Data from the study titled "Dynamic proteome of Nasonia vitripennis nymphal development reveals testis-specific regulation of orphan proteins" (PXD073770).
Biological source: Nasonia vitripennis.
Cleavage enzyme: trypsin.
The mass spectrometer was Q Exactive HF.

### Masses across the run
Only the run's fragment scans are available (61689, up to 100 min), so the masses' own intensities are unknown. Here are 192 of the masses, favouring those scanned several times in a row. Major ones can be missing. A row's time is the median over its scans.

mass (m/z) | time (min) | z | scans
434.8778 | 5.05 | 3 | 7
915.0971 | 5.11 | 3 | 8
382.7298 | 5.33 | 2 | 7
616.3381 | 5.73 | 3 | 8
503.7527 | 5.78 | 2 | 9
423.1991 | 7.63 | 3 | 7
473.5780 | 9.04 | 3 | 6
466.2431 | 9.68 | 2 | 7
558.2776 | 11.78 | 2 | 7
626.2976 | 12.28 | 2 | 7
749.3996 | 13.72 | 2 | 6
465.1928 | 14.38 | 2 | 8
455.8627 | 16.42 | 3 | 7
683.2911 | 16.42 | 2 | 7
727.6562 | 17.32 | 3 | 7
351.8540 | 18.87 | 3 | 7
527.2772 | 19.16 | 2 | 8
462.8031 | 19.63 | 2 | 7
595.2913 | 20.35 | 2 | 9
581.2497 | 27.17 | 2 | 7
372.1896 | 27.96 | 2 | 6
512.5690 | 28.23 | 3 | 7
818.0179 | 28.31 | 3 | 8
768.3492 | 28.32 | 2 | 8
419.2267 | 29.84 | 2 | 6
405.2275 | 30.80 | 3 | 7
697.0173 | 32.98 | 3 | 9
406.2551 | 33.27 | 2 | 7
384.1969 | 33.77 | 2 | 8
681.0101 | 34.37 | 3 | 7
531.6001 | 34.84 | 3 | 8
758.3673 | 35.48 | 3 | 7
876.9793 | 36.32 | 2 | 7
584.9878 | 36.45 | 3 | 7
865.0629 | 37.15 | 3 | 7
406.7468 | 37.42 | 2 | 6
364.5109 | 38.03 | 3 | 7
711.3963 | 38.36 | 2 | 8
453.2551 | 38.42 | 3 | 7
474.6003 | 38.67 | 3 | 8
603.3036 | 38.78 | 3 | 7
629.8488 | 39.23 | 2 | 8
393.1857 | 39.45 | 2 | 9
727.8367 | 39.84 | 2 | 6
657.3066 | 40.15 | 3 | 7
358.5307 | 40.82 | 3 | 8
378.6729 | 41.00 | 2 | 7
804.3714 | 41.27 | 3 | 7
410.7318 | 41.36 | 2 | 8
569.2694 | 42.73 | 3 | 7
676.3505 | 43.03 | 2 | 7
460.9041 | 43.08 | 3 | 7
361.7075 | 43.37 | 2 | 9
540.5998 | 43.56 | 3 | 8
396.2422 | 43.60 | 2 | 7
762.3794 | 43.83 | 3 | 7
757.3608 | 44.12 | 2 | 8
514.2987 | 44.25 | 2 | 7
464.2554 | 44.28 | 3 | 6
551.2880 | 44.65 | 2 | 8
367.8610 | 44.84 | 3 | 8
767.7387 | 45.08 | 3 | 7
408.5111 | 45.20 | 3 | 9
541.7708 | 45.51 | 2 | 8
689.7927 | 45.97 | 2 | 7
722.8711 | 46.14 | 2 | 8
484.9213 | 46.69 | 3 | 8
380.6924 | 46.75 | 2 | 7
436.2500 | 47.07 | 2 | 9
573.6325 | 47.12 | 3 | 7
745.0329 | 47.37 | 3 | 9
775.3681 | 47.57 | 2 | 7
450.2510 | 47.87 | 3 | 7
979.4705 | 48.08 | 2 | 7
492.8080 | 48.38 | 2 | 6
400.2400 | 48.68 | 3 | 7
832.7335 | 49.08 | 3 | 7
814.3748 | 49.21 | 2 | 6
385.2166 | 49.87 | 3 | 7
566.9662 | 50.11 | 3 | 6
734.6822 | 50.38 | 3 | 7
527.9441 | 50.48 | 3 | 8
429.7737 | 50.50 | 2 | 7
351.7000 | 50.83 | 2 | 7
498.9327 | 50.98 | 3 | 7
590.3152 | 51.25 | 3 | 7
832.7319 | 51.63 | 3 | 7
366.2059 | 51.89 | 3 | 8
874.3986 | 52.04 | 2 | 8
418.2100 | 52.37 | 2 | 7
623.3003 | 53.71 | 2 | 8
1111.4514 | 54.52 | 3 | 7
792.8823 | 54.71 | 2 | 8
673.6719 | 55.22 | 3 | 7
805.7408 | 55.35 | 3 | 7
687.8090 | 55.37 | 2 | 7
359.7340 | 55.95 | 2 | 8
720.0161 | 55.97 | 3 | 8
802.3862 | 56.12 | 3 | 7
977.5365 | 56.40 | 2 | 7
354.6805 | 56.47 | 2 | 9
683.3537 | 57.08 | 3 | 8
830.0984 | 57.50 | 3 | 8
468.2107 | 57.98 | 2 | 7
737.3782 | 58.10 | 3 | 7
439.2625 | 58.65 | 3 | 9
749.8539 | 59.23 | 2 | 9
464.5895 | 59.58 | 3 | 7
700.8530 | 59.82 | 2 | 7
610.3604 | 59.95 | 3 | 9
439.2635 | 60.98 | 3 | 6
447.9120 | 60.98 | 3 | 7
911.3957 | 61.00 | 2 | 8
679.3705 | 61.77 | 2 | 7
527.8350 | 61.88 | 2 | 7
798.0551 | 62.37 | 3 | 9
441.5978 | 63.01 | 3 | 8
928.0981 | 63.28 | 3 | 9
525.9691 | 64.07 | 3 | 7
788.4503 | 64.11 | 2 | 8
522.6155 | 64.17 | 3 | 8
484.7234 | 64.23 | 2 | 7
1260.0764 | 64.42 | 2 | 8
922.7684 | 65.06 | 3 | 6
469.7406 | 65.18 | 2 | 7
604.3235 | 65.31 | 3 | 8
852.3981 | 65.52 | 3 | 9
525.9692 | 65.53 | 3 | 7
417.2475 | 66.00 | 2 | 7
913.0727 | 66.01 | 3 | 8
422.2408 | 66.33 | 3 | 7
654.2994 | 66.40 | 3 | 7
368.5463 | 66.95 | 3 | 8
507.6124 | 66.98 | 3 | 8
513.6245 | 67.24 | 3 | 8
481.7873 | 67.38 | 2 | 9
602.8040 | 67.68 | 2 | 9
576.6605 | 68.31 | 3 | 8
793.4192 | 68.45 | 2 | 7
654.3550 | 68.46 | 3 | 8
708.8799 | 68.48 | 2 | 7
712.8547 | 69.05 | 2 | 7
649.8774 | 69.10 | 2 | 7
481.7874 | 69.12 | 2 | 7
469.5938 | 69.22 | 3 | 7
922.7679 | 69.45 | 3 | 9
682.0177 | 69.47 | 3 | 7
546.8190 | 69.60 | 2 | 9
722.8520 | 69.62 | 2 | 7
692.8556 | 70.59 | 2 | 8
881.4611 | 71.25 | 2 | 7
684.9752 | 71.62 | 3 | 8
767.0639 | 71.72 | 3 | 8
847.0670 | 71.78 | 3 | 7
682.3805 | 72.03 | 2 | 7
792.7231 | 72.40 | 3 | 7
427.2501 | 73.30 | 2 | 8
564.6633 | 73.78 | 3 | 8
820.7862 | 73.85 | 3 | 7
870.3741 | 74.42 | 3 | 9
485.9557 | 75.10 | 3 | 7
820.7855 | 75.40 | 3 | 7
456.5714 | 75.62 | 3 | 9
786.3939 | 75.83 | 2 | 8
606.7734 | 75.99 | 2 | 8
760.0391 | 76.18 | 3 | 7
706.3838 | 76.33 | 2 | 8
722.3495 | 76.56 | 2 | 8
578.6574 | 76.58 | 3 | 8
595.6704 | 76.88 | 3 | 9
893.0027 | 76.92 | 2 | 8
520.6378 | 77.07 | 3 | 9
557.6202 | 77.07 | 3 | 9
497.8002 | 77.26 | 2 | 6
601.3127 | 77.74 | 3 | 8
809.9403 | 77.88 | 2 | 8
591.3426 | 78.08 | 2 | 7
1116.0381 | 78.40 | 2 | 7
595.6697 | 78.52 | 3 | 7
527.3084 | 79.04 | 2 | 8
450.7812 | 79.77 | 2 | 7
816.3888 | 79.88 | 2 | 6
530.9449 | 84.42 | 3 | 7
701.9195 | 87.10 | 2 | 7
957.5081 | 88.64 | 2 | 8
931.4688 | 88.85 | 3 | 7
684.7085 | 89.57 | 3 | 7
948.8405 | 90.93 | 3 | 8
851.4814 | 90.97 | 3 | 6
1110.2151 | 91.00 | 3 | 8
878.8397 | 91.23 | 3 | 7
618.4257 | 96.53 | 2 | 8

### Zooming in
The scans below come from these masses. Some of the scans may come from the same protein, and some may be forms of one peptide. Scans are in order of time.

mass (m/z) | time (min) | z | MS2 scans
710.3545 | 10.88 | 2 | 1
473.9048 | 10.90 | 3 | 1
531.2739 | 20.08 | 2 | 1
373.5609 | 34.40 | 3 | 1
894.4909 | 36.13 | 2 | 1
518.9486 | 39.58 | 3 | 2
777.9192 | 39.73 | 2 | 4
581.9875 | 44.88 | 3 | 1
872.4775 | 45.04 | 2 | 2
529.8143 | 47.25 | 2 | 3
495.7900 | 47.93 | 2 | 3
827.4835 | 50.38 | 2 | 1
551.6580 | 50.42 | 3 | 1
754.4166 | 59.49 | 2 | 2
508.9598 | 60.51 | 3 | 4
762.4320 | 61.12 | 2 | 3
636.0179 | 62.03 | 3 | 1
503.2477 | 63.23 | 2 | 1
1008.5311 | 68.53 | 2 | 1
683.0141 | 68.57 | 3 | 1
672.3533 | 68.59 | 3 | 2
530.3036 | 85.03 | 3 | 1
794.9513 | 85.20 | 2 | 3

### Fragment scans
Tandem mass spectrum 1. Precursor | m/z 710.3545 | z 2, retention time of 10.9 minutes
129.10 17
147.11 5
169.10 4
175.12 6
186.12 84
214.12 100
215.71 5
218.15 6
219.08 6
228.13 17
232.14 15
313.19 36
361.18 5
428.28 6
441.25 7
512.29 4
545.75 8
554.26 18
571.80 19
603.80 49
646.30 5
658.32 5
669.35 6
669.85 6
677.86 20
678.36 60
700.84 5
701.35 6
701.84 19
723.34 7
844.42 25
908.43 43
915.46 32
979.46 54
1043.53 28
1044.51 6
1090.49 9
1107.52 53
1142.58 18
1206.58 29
ID: NVVQAGQSM[+15.9949]KEGR - confident, 99%
Annotation: 175.12 y1; 186.12 a2; 214.12 b2; 228.13 int(VQ); 232.14 y2; 313.19 b3; 361.18 y3; 441.25 b4; 545.75 y10-NH3++; 554.26 y10++; 571.80 y11-CH4SO++; 603.80 y11++; 678.36 precursor-CH4SO++; 701.35 precursor-H2O++; 701.84 precursor-NH3++; 723.34 y6; 844.42 y8-CH4SO; 908.43 y8; 915.46 y9-CH4SO; 979.46 y9; 1090.49 y10-NH3; 1107.52 y10; 1142.58 y11-CH4SO; 1206.58 y11

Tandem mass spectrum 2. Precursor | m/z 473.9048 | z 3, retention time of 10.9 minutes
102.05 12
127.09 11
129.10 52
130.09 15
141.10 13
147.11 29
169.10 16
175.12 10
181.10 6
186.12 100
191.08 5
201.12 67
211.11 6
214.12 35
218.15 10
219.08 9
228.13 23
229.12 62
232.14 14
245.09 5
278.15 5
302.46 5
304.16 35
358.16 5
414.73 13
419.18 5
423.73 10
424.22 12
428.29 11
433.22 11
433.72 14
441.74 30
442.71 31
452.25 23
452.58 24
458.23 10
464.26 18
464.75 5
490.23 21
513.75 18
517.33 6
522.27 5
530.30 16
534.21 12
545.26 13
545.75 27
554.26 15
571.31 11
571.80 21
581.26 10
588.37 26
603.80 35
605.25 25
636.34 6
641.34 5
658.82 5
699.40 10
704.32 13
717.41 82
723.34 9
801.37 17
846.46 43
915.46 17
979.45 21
The same neutral mass as scan 1, at another charge and at about the same time. Shared peaks include that scan's b2, y1, y2, y6, y9, y10++ and y11++.
ID: NVVQAGQSM[+15.9949]KEGR - confident, 99%
Annotation: 102.05 imm E; 175.12 y1; 181.10 y3++; 186.12 a2; 214.12 b2; 232.14 y2; 424.22 b4-NH3; 490.23 y9++; 522.27 y10-CH4SO++; 545.26 y10-H2O++; 545.75 y10-NH3++; 554.26 y10++; 571.80 y11-CH4SO++; 603.80 y11++; 723.34 y6; 915.46 y9-CH4SO; 979.45 y9

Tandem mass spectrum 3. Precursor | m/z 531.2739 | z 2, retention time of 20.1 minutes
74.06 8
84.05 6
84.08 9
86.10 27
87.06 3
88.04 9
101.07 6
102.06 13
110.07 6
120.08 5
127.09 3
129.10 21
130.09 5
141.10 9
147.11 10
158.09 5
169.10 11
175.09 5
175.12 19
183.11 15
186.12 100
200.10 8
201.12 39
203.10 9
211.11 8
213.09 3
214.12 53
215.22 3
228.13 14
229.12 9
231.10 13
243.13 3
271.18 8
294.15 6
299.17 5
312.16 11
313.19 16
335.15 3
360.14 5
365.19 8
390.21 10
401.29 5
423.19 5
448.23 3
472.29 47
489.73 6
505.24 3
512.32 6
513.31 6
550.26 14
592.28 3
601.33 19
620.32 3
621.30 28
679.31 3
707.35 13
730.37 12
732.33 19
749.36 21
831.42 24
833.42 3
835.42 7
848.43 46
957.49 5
Relative to scan 2, this peptide measures about 358.16 Da lighter. The peaks in common include scan 2's b2. Moved by the same mass: scan 2's y6 to 365.19 (y3 here), y9 to 621.30 (y6 here).
ID: NVVQAGQSMK - confident, 99%
Annotation: 84.05 imm Q-NH3; 84.08 imm K-NH3; 87.06 a1; 101.07 imm Q; 129.10 y1-H2O; 130.09 y1-NH3; 147.11 y1; 186.12 a2; 200.10 int(QA); 214.12 b2; 228.13 int(VQ); 299.17 int(VQA); 313.19 b3; 365.19 y3; 550.26 y5; 621.30 y6; 732.33 y7-NH3; 749.36 y7; 848.43 y8
Looks chimeric with: EVTEEPVTR [z=2] - 175.12 y1; 229.12 b2; 472.29 y4; 601.33 y5; 730.37 y6; 831.42 y7

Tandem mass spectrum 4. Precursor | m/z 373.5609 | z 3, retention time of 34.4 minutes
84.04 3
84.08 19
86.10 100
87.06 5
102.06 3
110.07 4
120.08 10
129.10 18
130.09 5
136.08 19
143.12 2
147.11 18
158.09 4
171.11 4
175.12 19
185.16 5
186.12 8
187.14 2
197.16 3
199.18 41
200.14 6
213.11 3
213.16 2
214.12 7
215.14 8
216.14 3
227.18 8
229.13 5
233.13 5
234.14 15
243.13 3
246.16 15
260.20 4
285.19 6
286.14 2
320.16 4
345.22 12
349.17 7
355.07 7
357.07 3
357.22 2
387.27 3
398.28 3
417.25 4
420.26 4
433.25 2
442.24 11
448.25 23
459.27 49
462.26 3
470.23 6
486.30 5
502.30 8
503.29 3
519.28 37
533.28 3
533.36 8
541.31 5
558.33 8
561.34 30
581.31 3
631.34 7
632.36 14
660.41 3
ID: KGVYIVNVAR - confident, 99%
Annotation: 84.08 imm K-NH3; 86.10 imm L/I; 87.06 imm N; 136.08 imm Y; 143.12 int(VA-CO); 158.09 y1-NH3; 171.11 int(VA); 175.12 y1; 185.16 int(IV-CO); 186.12 b2; 213.16 int(IV); 214.12 int(VN); 229.13 y2-NH3; 246.16 y2; 285.19 b3; 320.16 int(GVY); 345.22 y3; 420.26 a4; 442.24 y4-NH3; 448.25 b4; 459.27 y4; 541.31 y5-NH3; 558.33 y5; 561.34 b5; 660.41 b6

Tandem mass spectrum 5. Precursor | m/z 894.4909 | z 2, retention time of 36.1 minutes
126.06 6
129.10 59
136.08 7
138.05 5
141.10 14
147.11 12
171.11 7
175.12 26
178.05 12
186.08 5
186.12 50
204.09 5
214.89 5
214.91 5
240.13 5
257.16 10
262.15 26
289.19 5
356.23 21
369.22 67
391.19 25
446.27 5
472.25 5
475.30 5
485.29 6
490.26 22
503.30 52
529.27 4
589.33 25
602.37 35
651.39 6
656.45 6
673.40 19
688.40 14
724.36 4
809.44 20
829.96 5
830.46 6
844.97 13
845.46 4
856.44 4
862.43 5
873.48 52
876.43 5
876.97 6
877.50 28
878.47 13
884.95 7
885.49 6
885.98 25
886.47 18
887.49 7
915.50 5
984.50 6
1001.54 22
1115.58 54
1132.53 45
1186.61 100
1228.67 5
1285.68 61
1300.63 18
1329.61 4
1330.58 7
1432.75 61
ID: VAGKFVANQGQVVVESR - confident, 99%
Annotation: 171.11 b2; 175.12 y1; 186.12 int(GK); 257.16 int(AGK); 262.15 y2; 356.23 b4; 391.19 y3; 446.27 int(KFVA); 472.25 y4-H2O; 475.30 a5; 485.29 b5-H2O; 490.26 y4; 503.30 b5; 589.33 y5; 602.37 b6; 673.40 b7; 688.40 y6; 809.44 y15++; 844.97 y16++; 856.44 y8-NH3; 873.48 y8; 885.49 precursor-H2O++; 885.98 precursor-NH3++; 915.50 b9; 984.50 y9-NH3; 1001.54 y9; 1115.58 y10; 1186.61 y11; 1285.68 y12; 1432.75 y13

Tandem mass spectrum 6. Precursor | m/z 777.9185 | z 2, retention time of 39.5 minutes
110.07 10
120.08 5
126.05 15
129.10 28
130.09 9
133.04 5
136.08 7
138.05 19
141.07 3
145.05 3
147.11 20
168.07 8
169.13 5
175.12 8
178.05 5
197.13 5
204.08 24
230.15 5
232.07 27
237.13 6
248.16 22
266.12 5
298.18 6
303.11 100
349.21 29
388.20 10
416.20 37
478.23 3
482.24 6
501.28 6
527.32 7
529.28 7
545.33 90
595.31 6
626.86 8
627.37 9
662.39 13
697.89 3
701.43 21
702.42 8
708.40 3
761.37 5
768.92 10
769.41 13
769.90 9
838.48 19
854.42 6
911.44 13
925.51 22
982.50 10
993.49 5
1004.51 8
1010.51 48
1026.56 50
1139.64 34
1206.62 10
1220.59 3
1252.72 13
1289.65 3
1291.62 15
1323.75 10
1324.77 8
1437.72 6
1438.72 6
ID: C[+57.0215]AALLTSHGVPVTTK - confident, 99%
Annotation: 110.07 imm H; 129.10 y1-H2O; 130.09 y1-NH3; 133.04 a1; 147.11 y1; 169.13 int(VP-CO); 197.13 int(VP); 204.08 a2; 230.15 y2-H2O; 232.07 b2; 248.16 y2; 298.18 int(PVT); 303.11 b3; 349.21 y3; 388.20 a4; 416.20 b4; 527.32 y5-H2O; 529.28 b5; 545.33 y5; 626.86 y12++; 627.37 y6-NH3; 662.39 y13++; 768.92 precursor-H2O++; 769.41 precursor-NH3++; 838.48 y8; 854.42 b8; 911.44 b9; 925.51 y9; 1010.51 b10; 1026.56 y10; 1139.64 y11; 1206.62 b12; 1252.72 y12; 1289.65 b13-H2O

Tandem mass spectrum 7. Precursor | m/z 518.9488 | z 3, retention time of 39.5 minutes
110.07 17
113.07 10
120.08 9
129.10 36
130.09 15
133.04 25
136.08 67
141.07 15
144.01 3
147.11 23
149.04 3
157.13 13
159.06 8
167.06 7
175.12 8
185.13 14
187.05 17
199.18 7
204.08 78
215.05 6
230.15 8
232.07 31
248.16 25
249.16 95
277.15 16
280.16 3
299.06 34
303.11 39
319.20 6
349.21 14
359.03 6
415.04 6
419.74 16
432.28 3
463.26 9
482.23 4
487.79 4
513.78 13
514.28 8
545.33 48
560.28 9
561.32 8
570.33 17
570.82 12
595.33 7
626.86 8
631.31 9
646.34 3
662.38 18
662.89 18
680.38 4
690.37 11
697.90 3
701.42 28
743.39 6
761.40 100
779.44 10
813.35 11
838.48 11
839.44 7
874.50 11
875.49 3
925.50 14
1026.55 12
The same neutral mass as scan 6, in a different charge state and at about the same time. Recurring here: scan 6's y2, y3, y5, y8, y9, y10, y12++ and y13++.
ID: C[+57.0215]AALLTSHGVPVTTK - confident, 99%
Annotation: 110.07 imm H; 129.10 y1-H2O; 130.09 y1-NH3; 133.04 a1; 147.11 y1; 157.13 int(AL-CO); 185.13 int(AL); 204.08 a2; 230.15 y2-H2O; 232.07 b2; 248.16 y2; 303.11 b3; 349.21 y3; 419.74 y8++; 463.26 y9++; 513.78 y10++; 545.33 y5; 561.32 y11-H2O++; 626.86 y12++; 662.38 y13++; 662.89 y13++ 13C; 697.90 y14++; 701.42 y7; 838.48 y8; 925.50 y9; 1026.55 y10

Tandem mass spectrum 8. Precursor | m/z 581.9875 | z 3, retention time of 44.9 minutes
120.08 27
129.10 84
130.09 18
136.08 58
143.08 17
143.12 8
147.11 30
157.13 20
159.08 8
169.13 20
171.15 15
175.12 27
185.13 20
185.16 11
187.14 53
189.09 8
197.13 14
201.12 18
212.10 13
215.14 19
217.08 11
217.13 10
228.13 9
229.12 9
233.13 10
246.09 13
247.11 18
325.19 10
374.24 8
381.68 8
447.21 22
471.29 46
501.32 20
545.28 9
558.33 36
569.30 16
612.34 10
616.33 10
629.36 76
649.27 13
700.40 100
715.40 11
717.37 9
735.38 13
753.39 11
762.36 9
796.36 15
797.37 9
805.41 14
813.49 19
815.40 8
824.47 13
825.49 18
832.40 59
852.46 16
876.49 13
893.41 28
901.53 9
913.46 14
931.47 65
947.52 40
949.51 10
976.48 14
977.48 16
ID: SETKVTADVIAASPNLK - confident, 99%
Annotation: 129.10 y1-H2O; 130.09 y1-NH3; 147.11 y1; 189.09 a2; 217.08 b2; 325.19 int(PNL); 374.24 y3; 471.29 y4; 545.28 b5; 558.33 y5; 612.34 y6-NH3; 629.36 y6; 700.40 y7; 717.37 b7; 813.49 y8; 832.40 b8; 913.46 b9-H2O; 931.47 b9

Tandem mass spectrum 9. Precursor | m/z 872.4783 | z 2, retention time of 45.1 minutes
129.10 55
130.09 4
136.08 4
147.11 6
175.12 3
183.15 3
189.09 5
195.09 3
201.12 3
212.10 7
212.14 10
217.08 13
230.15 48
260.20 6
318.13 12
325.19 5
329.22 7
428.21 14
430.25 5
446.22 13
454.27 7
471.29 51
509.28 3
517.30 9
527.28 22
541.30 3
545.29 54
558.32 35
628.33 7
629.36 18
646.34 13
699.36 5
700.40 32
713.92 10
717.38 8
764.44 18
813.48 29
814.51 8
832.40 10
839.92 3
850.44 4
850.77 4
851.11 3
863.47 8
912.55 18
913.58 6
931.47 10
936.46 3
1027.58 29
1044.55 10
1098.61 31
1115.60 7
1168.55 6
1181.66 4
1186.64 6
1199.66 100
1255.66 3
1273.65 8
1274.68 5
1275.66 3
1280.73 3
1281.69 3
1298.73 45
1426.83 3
The same neutral mass as scan 8, at another charge and at about the same time. Recurring here: that scan's b8, b9, y1, y4, y5, y6, y7 and y8.
ID: SETKVTADVIAASPNLK - confident, 99%
Annotation: 129.10 y1-H2O; 130.09 y1-NH3; 147.11 y1; 189.09 a2; 201.12 int(VT); 212.10 int(PN); 212.14 int(TK-H2O); 217.08 b2; 230.15 int(TK); 260.20 y2; 318.13 b3; 325.19 int(PNL); 329.22 int(TKV); 428.21 b4-H2O; 446.22 b4; 454.27 y4-NH3; 471.29 y4; 517.30 a5; 527.28 b5-H2O; 541.30 y5-NH3; 545.29 b5; 558.32 y5; 628.33 b6-H2O; 629.36 y6; 646.34 b6; 699.36 b7-H2O; 700.40 y7; 713.92 y14++; 717.38 b7; 764.44 y15++; 813.48 y8; 832.40 b8; 863.47 precursor-H2O++; 912.55 y9; 931.47 b9; 1027.58 y10; 1044.55 b10; 1098.61 y11; 1115.60 b11; 1181.66 y12-H2O; 1186.64 b12; 1199.66 y12; 1255.66 b13-H2O; 1273.65 b13; 1280.73 y13-H2O; 1298.73 y13; 1426.83 y14

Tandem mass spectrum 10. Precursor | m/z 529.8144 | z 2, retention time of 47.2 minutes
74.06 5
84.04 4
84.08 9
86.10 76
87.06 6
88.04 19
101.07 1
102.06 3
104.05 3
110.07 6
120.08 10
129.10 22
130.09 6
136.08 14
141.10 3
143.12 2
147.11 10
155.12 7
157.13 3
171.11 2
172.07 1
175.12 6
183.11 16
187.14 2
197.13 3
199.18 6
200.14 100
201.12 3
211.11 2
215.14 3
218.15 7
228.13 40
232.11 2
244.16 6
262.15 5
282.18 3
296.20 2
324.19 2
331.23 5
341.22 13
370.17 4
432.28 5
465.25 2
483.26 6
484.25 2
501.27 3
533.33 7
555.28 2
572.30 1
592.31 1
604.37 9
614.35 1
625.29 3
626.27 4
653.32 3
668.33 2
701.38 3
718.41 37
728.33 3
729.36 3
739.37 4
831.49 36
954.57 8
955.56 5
ID: NLINATTLAK - confident, 99%
Annotation: 74.06 imm T; 84.08 imm K-NH3; 86.10 imm L/I; 87.06 a1; 129.10 y1-H2O; 130.09 y1-NH3; 147.11 y1; 187.14 int(TL-CO); 197.13 int(TL-H2O); 200.14 a2; 201.12 y2-NH3; 211.11 b2-NH3; 215.14 int(TL); 218.15 y2; 228.13 b2; 324.19 b3-NH3; 331.23 y3; 341.22 b3; 432.28 y4; 533.33 y5; 604.37 y6; 701.38 y7-NH3; 718.41 y7; 831.49 y8

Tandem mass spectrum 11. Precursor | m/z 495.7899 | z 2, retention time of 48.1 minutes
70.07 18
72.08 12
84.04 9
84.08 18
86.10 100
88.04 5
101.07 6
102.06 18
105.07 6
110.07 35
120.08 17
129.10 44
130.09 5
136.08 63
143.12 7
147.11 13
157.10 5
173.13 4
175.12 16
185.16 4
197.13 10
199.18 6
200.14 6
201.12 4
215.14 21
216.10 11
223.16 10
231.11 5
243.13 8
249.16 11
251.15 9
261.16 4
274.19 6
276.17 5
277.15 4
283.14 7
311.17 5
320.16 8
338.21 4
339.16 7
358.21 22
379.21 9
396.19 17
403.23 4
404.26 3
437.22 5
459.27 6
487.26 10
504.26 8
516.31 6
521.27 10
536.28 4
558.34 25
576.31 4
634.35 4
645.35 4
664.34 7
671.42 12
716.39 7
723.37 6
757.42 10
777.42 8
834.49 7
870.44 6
Relative to scan 4, this peptide measures about 128.10 Da lighter. Shared peaks include that scan's y1, y4 and y5. Shifted by that mass: that scan's b3 to 157.10 (b2 here), b4 to 320.16 (b3 here).
ID: GVYIVNVAR - confident, 99%
Annotation: 72.08 imm V; 86.10 imm L/I; 129.10 a2; 136.08 imm Y; 157.10 b2; 175.12 y1; 320.16 b3; 459.27 y4; 558.34 y5; 671.42 y6; 834.49 y7
Looks chimeric with: QFAELEVR [z=2] - 274.19 y2; 403.23 y3; 516.31 y4; 645.35 y5; 716.39 y6

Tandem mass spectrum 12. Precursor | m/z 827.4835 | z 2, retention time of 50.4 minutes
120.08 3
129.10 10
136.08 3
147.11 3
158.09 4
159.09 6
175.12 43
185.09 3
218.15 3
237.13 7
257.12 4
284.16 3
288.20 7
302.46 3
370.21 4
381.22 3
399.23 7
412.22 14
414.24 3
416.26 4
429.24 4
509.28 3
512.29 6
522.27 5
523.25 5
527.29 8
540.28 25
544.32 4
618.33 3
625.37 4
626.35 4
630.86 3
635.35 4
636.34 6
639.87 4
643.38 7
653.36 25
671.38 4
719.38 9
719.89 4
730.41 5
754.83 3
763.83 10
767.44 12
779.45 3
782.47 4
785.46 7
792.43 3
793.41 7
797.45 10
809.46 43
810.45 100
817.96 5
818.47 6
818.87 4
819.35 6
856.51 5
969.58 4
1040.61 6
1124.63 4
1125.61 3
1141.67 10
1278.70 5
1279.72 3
ID: KFVHTALNVGLLANR at M+1 - confident, 99%
Annotation: 120.08 imm F; 158.09 y1-NH3; 175.12 y1; 399.23 b7++; 512.29 b4; 626.35 y6-NH3; 630.86 y12-H2O++; 639.87 y12++; 643.38 y6; 779.45 b7-H2O; 797.45 b7; 817.96 precursor-H2O++; 818.47 precursor-NH3++; 856.51 y8; 969.58 y9; 1040.61 y10; 1124.63 y11-NH3; 1141.67 y11

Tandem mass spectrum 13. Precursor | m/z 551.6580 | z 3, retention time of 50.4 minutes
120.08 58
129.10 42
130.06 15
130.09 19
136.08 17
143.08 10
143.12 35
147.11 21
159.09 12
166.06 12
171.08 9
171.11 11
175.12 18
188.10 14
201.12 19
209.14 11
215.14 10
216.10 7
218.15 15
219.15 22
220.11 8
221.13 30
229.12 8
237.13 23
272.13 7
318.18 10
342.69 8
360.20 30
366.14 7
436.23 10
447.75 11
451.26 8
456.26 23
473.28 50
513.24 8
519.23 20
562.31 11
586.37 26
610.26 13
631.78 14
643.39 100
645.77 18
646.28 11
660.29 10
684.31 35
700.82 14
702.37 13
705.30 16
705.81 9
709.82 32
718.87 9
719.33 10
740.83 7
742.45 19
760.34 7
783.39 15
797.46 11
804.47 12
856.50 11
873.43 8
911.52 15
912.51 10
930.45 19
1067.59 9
ID: KFVHTALNVGLLANR - confident, 99%
Annotation: 120.08 imm F; 175.12 y1; 272.13 y2-NH3; 342.69 b6++; 360.20 y3; 447.75 b8-NH3++; 456.26 b8++; 473.28 y4; 586.37 y5; 643.39 y6; 742.45 y7; 797.46 b7; 856.50 y8; 911.52 b8; 1067.59 b10

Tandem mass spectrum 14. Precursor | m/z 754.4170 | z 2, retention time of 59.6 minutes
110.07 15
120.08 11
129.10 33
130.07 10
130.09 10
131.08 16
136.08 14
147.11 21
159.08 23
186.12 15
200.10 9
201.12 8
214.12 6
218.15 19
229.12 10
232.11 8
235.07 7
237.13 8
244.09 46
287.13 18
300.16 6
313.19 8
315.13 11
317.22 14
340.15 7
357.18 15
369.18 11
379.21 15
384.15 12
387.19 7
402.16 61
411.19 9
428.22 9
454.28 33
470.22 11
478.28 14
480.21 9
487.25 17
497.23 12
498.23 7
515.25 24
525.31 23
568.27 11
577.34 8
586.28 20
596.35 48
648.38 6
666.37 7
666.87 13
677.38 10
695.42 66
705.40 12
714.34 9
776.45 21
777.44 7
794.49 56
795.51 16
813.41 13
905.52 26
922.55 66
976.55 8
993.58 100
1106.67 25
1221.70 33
ID: SAQDLAQVVAAHVAK - confident, 99%
Annotation: 110.07 imm H; 129.10 y1-H2O; 130.09 y1-NH3; 131.08 a2; 147.11 y1; 159.08 b2; 200.10 int(AQ); 201.12 y2-NH3; 218.15 y2; 229.12 int(DL); 237.13 int(HV); 244.09 int(QD); 287.13 b3; 300.16 int(DLA); 313.19 int(LAQ); 315.13 int(AQD); 317.22 y3; 357.18 int(QDL); 379.21 int(VAAH); 384.15 b4-H2O; 402.16 b4; 428.22 int(AQDL); 454.28 y4; 487.25 a5; 497.23 b5-H2O; 515.25 b5; 525.31 y5; 568.27 b6-H2O; 586.28 b6; 596.35 y6; 666.37 y13-H2O++; 666.87 y13-NH3++; 695.42 y7; 714.34 b7; 794.49 y8; 813.41 b8; 905.52 y9-NH3; 922.55 y9; 976.55 y10-NH3; 993.58 y10; 1106.67 y11; 1221.70 y12

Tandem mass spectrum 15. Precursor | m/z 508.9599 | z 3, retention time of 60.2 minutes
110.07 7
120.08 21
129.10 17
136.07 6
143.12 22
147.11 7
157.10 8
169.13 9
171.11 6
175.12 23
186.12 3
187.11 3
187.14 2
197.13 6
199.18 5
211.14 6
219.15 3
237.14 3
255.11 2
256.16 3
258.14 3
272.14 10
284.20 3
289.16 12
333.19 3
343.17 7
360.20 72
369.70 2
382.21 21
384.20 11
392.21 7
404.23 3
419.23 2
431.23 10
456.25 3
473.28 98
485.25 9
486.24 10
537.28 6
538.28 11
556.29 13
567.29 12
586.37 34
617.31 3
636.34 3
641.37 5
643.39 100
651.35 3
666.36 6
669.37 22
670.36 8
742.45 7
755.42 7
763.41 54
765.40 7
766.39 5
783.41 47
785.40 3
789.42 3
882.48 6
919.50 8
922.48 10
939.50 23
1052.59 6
Against scan 13, this peptide measures about 128.09 Da lighter. Recurring here: that scan's y1, y3, y4, y5, y6 and y7. Moved by the same mass, divided by the ion's charge: that scan's b7 to 669.37 (b6 here), b8 to 783.41 (b7 here), b8++ to 392.21 (b7++ here), b10 to 939.50 (b9 here).
ID: FVHTALNVGLLANR - confident, 99%
Annotation: 110.07 imm H; 120.08 imm F; 143.12 int(GL-CO); 171.11 int(GL); 175.12 y1; 219.15 a2; 237.14 y4++; 272.14 y2-NH3; 284.20 int(GLL); 289.16 y2; 343.17 y3-NH3; 360.20 y3; 384.20 b3; 392.21 b7++; 456.25 y4-NH3; 473.28 y4; 485.25 b4; 538.28 b5-H2O; 556.29 b5; 586.37 y5; 641.37 a6; 643.39 y6; 669.37 b6; 742.45 y7; 755.42 a7; 765.40 b7-H2O; 766.39 b7-NH3; 783.41 b7; 882.48 b8; 922.48 b9-NH3; 939.50 b9; 1052.59 b10
Looks chimeric with: VGVPVYAWK [z=2] - 147.11 y1; 157.10 b2; 256.16 b3; 333.19 y2; 404.23 y3; 567.29 y4; 666.36 y5; 763.41 y6; 919.50 y8

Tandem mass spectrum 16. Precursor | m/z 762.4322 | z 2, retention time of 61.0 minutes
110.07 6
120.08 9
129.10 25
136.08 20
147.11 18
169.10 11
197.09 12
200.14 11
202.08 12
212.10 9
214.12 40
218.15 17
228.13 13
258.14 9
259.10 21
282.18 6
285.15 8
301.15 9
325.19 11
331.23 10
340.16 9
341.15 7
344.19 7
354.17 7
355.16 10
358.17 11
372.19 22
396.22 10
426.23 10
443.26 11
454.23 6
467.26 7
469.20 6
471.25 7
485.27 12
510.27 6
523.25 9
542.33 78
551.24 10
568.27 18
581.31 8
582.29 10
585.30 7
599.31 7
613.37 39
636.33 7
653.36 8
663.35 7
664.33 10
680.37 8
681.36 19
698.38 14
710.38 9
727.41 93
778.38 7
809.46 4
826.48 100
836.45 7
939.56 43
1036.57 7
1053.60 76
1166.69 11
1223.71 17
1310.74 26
ID: VNSGLNLVNAPNLAK - confident, 99%
Annotation: 129.10 y1-H2O; 147.11 y1; 169.10 int(AP); 197.09 b2-NH3; 200.14 y2-H2O; 202.08 int(NS); 212.10 int(PN); 214.12 b2; 218.15 y2; 228.13 int(LN); 258.14 int(SGL); 259.10 int(NSG); 285.15 int(GLN); 301.15 b3; 325.19 int(PNL); 331.23 y3; 340.16 b4-H2O; 341.15 b4-NH3; 358.17 b4; 372.19 int(NSGL); 396.22 int(APNL); 443.26 a5; 454.23 b5-NH3; 471.25 b5; 542.33 y5; 568.27 b6-NH3; 585.30 b6; 613.37 y6; 680.37 b7-H2O; 681.36 b7-NH3; 698.38 b7; 710.38 y7-NH3; 727.41 y7; 809.46 y8-NH3; 826.48 y8; 939.56 y9; 1036.57 y10-NH3; 1053.60 y10; 1166.69 y11; 1223.71 y12; 1310.74 y13

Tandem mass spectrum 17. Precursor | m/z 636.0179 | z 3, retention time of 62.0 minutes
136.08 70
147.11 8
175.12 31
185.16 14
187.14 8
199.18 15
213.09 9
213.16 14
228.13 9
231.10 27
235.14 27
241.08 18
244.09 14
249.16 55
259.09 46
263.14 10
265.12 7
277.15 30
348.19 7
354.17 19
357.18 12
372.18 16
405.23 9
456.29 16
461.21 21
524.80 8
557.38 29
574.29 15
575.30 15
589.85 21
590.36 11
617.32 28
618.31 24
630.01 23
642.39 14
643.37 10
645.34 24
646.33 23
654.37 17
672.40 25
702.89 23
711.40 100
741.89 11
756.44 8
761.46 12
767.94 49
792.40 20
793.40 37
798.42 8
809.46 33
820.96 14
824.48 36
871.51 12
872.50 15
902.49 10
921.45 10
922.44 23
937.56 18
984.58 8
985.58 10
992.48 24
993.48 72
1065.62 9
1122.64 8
ID: EELINELQKHDGLIVR - confident, 99%
Annotation: 175.12 y1; 185.16 int(IV-CO); 213.16 int(IV); 228.13 int(IN); 231.10 a2; 241.08 b2-H2O; 244.09 int(NE); 259.09 b2; 354.17 b3-H2O; 357.18 int(INE); 372.18 b3; 405.23 y7++; 524.80 y9-NH3++; 557.38 y5; 589.85 y10++; 630.01 precursor-H2O+++; 654.37 y11++; 672.40 y6; 702.89 y12-NH3++; 711.40 y12++; 767.94 y13++; 809.46 y7; 824.48 y14++; 937.56 y8; 1065.62 y9

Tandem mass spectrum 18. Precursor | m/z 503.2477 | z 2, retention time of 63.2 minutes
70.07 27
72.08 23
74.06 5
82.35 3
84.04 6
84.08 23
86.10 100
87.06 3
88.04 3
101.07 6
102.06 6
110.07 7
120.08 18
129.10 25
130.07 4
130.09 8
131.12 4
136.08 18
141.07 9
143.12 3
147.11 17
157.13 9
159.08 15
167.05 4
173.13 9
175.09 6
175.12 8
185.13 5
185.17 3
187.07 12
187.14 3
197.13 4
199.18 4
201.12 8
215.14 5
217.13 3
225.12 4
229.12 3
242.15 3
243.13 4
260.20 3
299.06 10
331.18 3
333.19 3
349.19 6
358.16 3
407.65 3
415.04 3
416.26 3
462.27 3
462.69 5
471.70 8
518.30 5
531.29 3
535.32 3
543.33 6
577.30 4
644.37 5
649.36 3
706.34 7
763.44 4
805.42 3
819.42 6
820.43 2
ID: GELEDIW[+15.9949]K - likely, 75%; alternatively something unlisted - unlikely, 25%
Annotation: 84.04 imm E-H2O; 84.08 imm K-NH3; 86.10 imm L/I; 88.04 imm D; 102.06 imm E; 129.10 y1-H2O; 130.09 y1-NH3; 147.11 y1; 159.08 a2; 187.07 b2; 331.18 y2-H2O; 349.19 y2; 462.27 y3; 577.30 y4; 706.34 y5; 819.42 y6

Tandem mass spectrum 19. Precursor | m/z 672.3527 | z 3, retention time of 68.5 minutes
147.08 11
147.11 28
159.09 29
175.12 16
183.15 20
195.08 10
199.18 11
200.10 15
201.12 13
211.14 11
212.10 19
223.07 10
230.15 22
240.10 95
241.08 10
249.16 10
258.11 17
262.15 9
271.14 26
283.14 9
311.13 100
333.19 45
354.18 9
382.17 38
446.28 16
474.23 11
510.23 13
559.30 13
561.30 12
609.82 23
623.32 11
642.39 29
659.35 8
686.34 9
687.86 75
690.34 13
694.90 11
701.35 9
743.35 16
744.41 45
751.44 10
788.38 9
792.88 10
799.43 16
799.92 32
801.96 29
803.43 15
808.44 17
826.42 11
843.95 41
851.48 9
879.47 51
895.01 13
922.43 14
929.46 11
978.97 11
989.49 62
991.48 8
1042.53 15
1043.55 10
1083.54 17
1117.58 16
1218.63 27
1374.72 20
ID: EQAAQIGVTKGELEDIWK - confident, 99%
Annotation: 147.11 y1; 159.09 imm W; 200.10 int(QA); 201.12 int(VT); 230.15 int(TK); 240.10 b2-H2O; 258.11 b2; 271.14 int(QAA); 311.13 b3-H2O; 333.19 y2; 382.17 b4-H2O; 446.28 y3; 510.23 b5-H2O; 559.30 y9++; 561.30 y4; 609.82 y10++; 623.32 b6-H2O; 659.35 y11++; 687.86 y12++; 690.34 y5; 744.41 y13++; 799.43 y14-H2O++; 799.92 y14-NH3++; 803.43 y6; 808.44 y14++; 843.95 y15++; 879.47 y16++; 989.49 y8; 1117.58 y9; 1218.63 y10; 1374.72 y12

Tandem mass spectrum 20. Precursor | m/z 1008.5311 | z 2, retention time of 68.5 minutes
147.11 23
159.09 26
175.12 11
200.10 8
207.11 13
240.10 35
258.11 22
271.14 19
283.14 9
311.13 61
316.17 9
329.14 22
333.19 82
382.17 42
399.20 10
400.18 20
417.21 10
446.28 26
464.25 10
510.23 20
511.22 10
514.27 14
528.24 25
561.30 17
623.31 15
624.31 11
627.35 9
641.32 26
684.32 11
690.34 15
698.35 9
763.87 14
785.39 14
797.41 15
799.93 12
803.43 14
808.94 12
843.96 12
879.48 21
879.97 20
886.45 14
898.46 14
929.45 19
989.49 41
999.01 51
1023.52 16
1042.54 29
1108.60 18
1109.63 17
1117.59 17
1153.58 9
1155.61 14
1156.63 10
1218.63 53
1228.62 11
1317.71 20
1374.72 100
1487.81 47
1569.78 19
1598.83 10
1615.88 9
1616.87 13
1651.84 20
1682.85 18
ID: EQAAQIGVTKGELEDIWK at M+1 - confident, 99%
Annotation: 147.11 y1; 159.09 imm W; 200.10 int(QA); 240.10 b2-H2O; 258.11 b2; 271.14 int(QAA); 311.13 b3-H2O; 316.17 y2-NH3; 329.14 b3; 333.19 y2; 382.17 b4-H2O; 399.20 int(QAAQ); 400.18 b4; 446.28 y3; 510.23 b5-H2O; 511.22 b5-NH3; 528.24 b5; 561.30 y4; 623.31 b6-H2O; 624.31 b6-NH3; 641.32 b6; 690.34 y5; 698.35 b7; 785.39 b15++; 797.41 b8; 799.93 y14-NH3++; 803.43 y6; 843.96 y15++; 879.48 y16++; 898.46 b9; 989.49 y8; 999.01 precursor-H2O++; 1117.59 y9; 1218.63 y10; 1317.71 y11; 1374.72 y12; 1487.81 y13; 1569.78 b15; 1598.83 y14-NH3; 1615.88 y14; 1616.87 y14 13C; 1682.85 b16

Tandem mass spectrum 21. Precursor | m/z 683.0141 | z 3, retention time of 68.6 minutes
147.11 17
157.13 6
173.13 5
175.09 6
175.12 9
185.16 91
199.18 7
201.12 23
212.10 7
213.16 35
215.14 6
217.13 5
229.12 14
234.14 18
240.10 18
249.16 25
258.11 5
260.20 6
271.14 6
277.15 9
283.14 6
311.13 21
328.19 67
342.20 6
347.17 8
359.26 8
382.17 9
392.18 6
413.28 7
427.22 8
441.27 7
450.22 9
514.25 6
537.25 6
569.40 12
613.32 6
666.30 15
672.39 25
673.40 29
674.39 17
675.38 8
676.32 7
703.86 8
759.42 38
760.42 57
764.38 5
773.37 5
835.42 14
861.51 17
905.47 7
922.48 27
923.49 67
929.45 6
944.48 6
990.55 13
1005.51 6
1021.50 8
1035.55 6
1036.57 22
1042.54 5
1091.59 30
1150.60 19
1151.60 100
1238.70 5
ID: EQAAQIGVTKGELEDIW[+31.9898]K - unlikely, 35%; alternatively something unlisted - likely, 65%
Annotation: 147.11 y1; 240.10 b2-H2O; 258.11 b2; 311.13 b3-H2O; 347.17 y2-H2O; 382.17 b4-H2O; 703.86 y12++; 835.42 y6

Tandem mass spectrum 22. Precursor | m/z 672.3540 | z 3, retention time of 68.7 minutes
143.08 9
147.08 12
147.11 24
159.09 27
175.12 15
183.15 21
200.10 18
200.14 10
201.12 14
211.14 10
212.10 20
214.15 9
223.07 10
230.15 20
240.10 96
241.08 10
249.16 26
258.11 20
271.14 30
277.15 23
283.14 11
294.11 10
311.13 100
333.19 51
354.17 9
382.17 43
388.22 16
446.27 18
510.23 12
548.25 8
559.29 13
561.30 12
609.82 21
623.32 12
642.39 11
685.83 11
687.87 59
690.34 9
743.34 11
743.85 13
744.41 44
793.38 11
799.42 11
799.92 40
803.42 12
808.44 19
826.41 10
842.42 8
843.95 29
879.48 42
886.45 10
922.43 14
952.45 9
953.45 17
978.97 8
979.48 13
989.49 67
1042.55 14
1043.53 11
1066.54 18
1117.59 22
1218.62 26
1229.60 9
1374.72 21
Same precursor as scan 19 and at about the same time. The peaks in common include that scan's y10, y10++, y12, y12++, y13++, y14++, y15++ and y16++.
ID: EQAAQIGVTKGELEDIWK - confident, 99%
Annotation: 143.08 int(AA); 147.11 y1; 159.09 imm W; 200.10 int(QA); 201.12 int(VT); 230.15 int(TK); 240.10 b2-H2O; 241.08 b2-NH3; 258.11 b2; 271.14 int(QAA); 311.13 b3-H2O; 333.19 y2; 382.17 b4-H2O; 446.27 y3; 510.23 b5-H2O; 559.29 y9++; 561.30 y4; 609.82 y10++; 623.32 b6-H2O; 687.87 y12++; 690.34 y5; 744.41 y13++; 799.42 y14-H2O++; 799.92 y14-NH3++; 803.42 y6; 808.44 y14++; 843.95 y15++; 879.48 y16++; 989.49 y8; 1066.54 b11-NH3; 1117.59 y9; 1218.62 y10; 1374.72 y12

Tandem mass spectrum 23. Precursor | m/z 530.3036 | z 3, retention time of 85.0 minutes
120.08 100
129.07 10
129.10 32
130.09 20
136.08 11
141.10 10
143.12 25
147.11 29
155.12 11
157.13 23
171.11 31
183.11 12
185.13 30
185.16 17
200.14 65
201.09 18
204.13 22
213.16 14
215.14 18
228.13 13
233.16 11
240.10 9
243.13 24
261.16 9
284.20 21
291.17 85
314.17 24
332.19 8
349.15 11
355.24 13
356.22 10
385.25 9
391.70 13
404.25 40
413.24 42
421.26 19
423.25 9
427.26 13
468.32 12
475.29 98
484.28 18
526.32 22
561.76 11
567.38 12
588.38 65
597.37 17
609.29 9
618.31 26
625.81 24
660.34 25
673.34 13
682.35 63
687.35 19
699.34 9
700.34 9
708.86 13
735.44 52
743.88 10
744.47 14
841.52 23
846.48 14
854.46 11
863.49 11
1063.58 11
ID: VAIEIAEQFLAISGK - confident, 99%
Annotation: 120.08 imm F; 129.10 y1-H2O; 130.09 y1-NH3; 143.12 a2; 147.11 y1; 157.13 int(AI-CO); 171.11 b2; 185.13 int(AI); 201.09 int(AE); 204.13 y2; 215.14 int(IE-CO); 233.16 int(FL-CO); 243.13 int(IE); 261.16 int(FL); 284.20 b3; 291.17 y3; 314.17 int(AIE); 332.19 int(FLA); 356.22 int(IEI); 385.25 a4; 404.25 y4; 413.24 b4; 423.25 y8-H2O++; 427.26 int(AIEI); 475.29 y5; 526.32 b5; 588.38 y6; 597.37 b6; 735.44 y7; 846.48 y8-NH3; 854.46 b8; 863.49 y8; 1063.58 y10

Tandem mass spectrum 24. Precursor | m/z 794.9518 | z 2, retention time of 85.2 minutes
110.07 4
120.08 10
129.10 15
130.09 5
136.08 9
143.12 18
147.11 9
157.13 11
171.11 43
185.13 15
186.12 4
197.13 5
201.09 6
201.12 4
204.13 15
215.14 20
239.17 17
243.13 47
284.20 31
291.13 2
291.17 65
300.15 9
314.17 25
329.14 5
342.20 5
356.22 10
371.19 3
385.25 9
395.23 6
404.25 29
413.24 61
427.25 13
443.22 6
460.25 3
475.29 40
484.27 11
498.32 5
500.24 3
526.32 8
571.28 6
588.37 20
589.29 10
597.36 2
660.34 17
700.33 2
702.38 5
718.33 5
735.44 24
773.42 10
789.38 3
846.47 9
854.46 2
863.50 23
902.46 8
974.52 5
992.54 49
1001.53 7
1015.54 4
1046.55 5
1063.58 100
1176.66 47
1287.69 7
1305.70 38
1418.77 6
Same neutral mass as scan 23, in a different charge state and at about the same time. Shared peaks include that scan's y2, y3, y4, y5, y6, y7, y8 and y10.
ID: VAIEIAEQFLAISGK - confident, 99%
Annotation: 120.08 imm F; 129.10 y1-H2O; 130.09 y1-NH3; 143.12 a2; 147.11 y1; 157.13 int(AI-CO); 171.11 b2; 185.13 int(AI); 186.12 y2-H2O; 201.09 int(AE); 201.12 int(IS); 204.13 y2; 215.14 int(IE-CO); 243.13 int(IE); 284.20 b3; 291.17 y3; 314.17 int(AIE); 329.14 int(AEQ); 356.22 int(IEI); 395.23 b4-H2O; 404.25 y4; 413.24 b4; 427.25 int(AIEI); 460.25 int(QFLA); 475.29 y5; 526.32 b5; 588.37 y6; 597.36 b6; 735.44 y7; 846.47 y8-NH3; 854.46 b8; 863.50 y8; 974.52 y9-H2O; 992.54 y9; 1001.53 b9; 1046.55 y10-NH3; 1063.58 y10; 1176.66 y11; 1287.69 y12-H2O; 1305.70 y12

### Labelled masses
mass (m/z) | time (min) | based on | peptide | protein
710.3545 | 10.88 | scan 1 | NVVQAGQSM[+15.9949]KEGR | D-3-phosphoglycerate dehydrogenase (A0A7M7G255)
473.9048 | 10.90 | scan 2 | NVVQAGQSM[+15.9949]KEGR | D-3-phosphoglycerate dehydrogenase (A0A7M7G255)
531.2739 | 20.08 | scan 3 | NVVQAGQSMK | D-3-phosphoglycerate dehydrogenase (A0A7M7G255)
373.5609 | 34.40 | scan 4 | KGVYIVNVAR | D-3-phosphoglycerate dehydrogenase (A0A7M7G255)
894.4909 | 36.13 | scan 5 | VAGKFVANQGQVVVESR | D-3-phosphoglycerate dehydrogenase (A0A7M7G255)
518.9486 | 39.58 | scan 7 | C[+57.0215]AALLTSHGVPVTTK | D-3-phosphoglycerate dehydrogenase (A0A7M7G255)
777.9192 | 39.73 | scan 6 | C[+57.0215]AALLTSHGVPVTTK | D-3-phosphoglycerate dehydrogenase (A0A7M7G255)
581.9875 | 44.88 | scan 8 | SETKVTADVIAASPNLK | D-3-phosphoglycerate dehydrogenase (A0A7M7G255)
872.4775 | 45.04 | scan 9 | SETKVTADVIAASPNLK | D-3-phosphoglycerate dehydrogenase (A0A7M7G255)
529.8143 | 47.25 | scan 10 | NLINATTLAK | D-3-phosphoglycerate dehydrogenase (A0A7M7G255)
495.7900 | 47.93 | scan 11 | GVYIVNVAR | D-3-phosphoglycerate dehydrogenase (A0A7M7G255)
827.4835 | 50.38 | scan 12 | KFVHTALNVGLLANR at M+1 | D-3-phosphoglycerate dehydrogenase (A0A7M7G255)
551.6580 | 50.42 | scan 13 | KFVHTALNVGLLANR | D-3-phosphoglycerate dehydrogenase (A0A7M7G255)
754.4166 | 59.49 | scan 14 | SAQDLAQVVAAHVAK | D-3-phosphoglycerate dehydrogenase (A0A7M7G255)
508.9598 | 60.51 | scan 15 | FVHTALNVGLLANR | D-3-phosphoglycerate dehydrogenase (A0A7M7G255)
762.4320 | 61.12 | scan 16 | VNSGLNLVNAPNLAK | D-3-phosphoglycerate dehydrogenase (A0A7M7G255)
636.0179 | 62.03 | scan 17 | EELINELQKHDGLIVR | D-3-phosphoglycerate dehydrogenase (A0A7M7G255)
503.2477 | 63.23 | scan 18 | GELEDIW[+15.9949]K (uncertain) | D-3-phosphoglycerate dehydrogenase (A0A7M7G255), if the peptide is right
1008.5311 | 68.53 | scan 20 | EQAAQIGVTKGELEDIWK at M+1 | D-3-phosphoglycerate dehydrogenase (A0A7M7G255)
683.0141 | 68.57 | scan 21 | EQAAQIGVTKGELEDIW[+31.9898]K (only a guess) | D-3-phosphoglycerate dehydrogenase (A0A7M7G255), if the peptide is right
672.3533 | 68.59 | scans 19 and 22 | EQAAQIGVTKGELEDIWK | D-3-phosphoglycerate dehydrogenase (A0A7M7G255)
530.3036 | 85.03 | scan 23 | VAIEIAEQFLAISGK | D-3-phosphoglycerate dehydrogenase (A0A7M7G255)
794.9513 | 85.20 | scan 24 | VAIEIAEQFLAISGK | D-3-phosphoglycerate dehydrogenase (A0A7M7G255)

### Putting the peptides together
- Scans 1, 2, 3, 4, 5, 6, 7, 8, 9, 10, 11, 12, 13, 14, 15, 16, 17, 19, 20, 22, 23 and 24: 15 peptides of D-3-phosphoglycerate dehydrogenase (100116297, A0A7M7G255). These scans cover residues 18-32, 38-70, 119-131, 180-197, 214-223, 226-235, 297-311, 347-363, 373-402 and 465-479 of its 511 residues. Scans 18 and 21 may belong here too.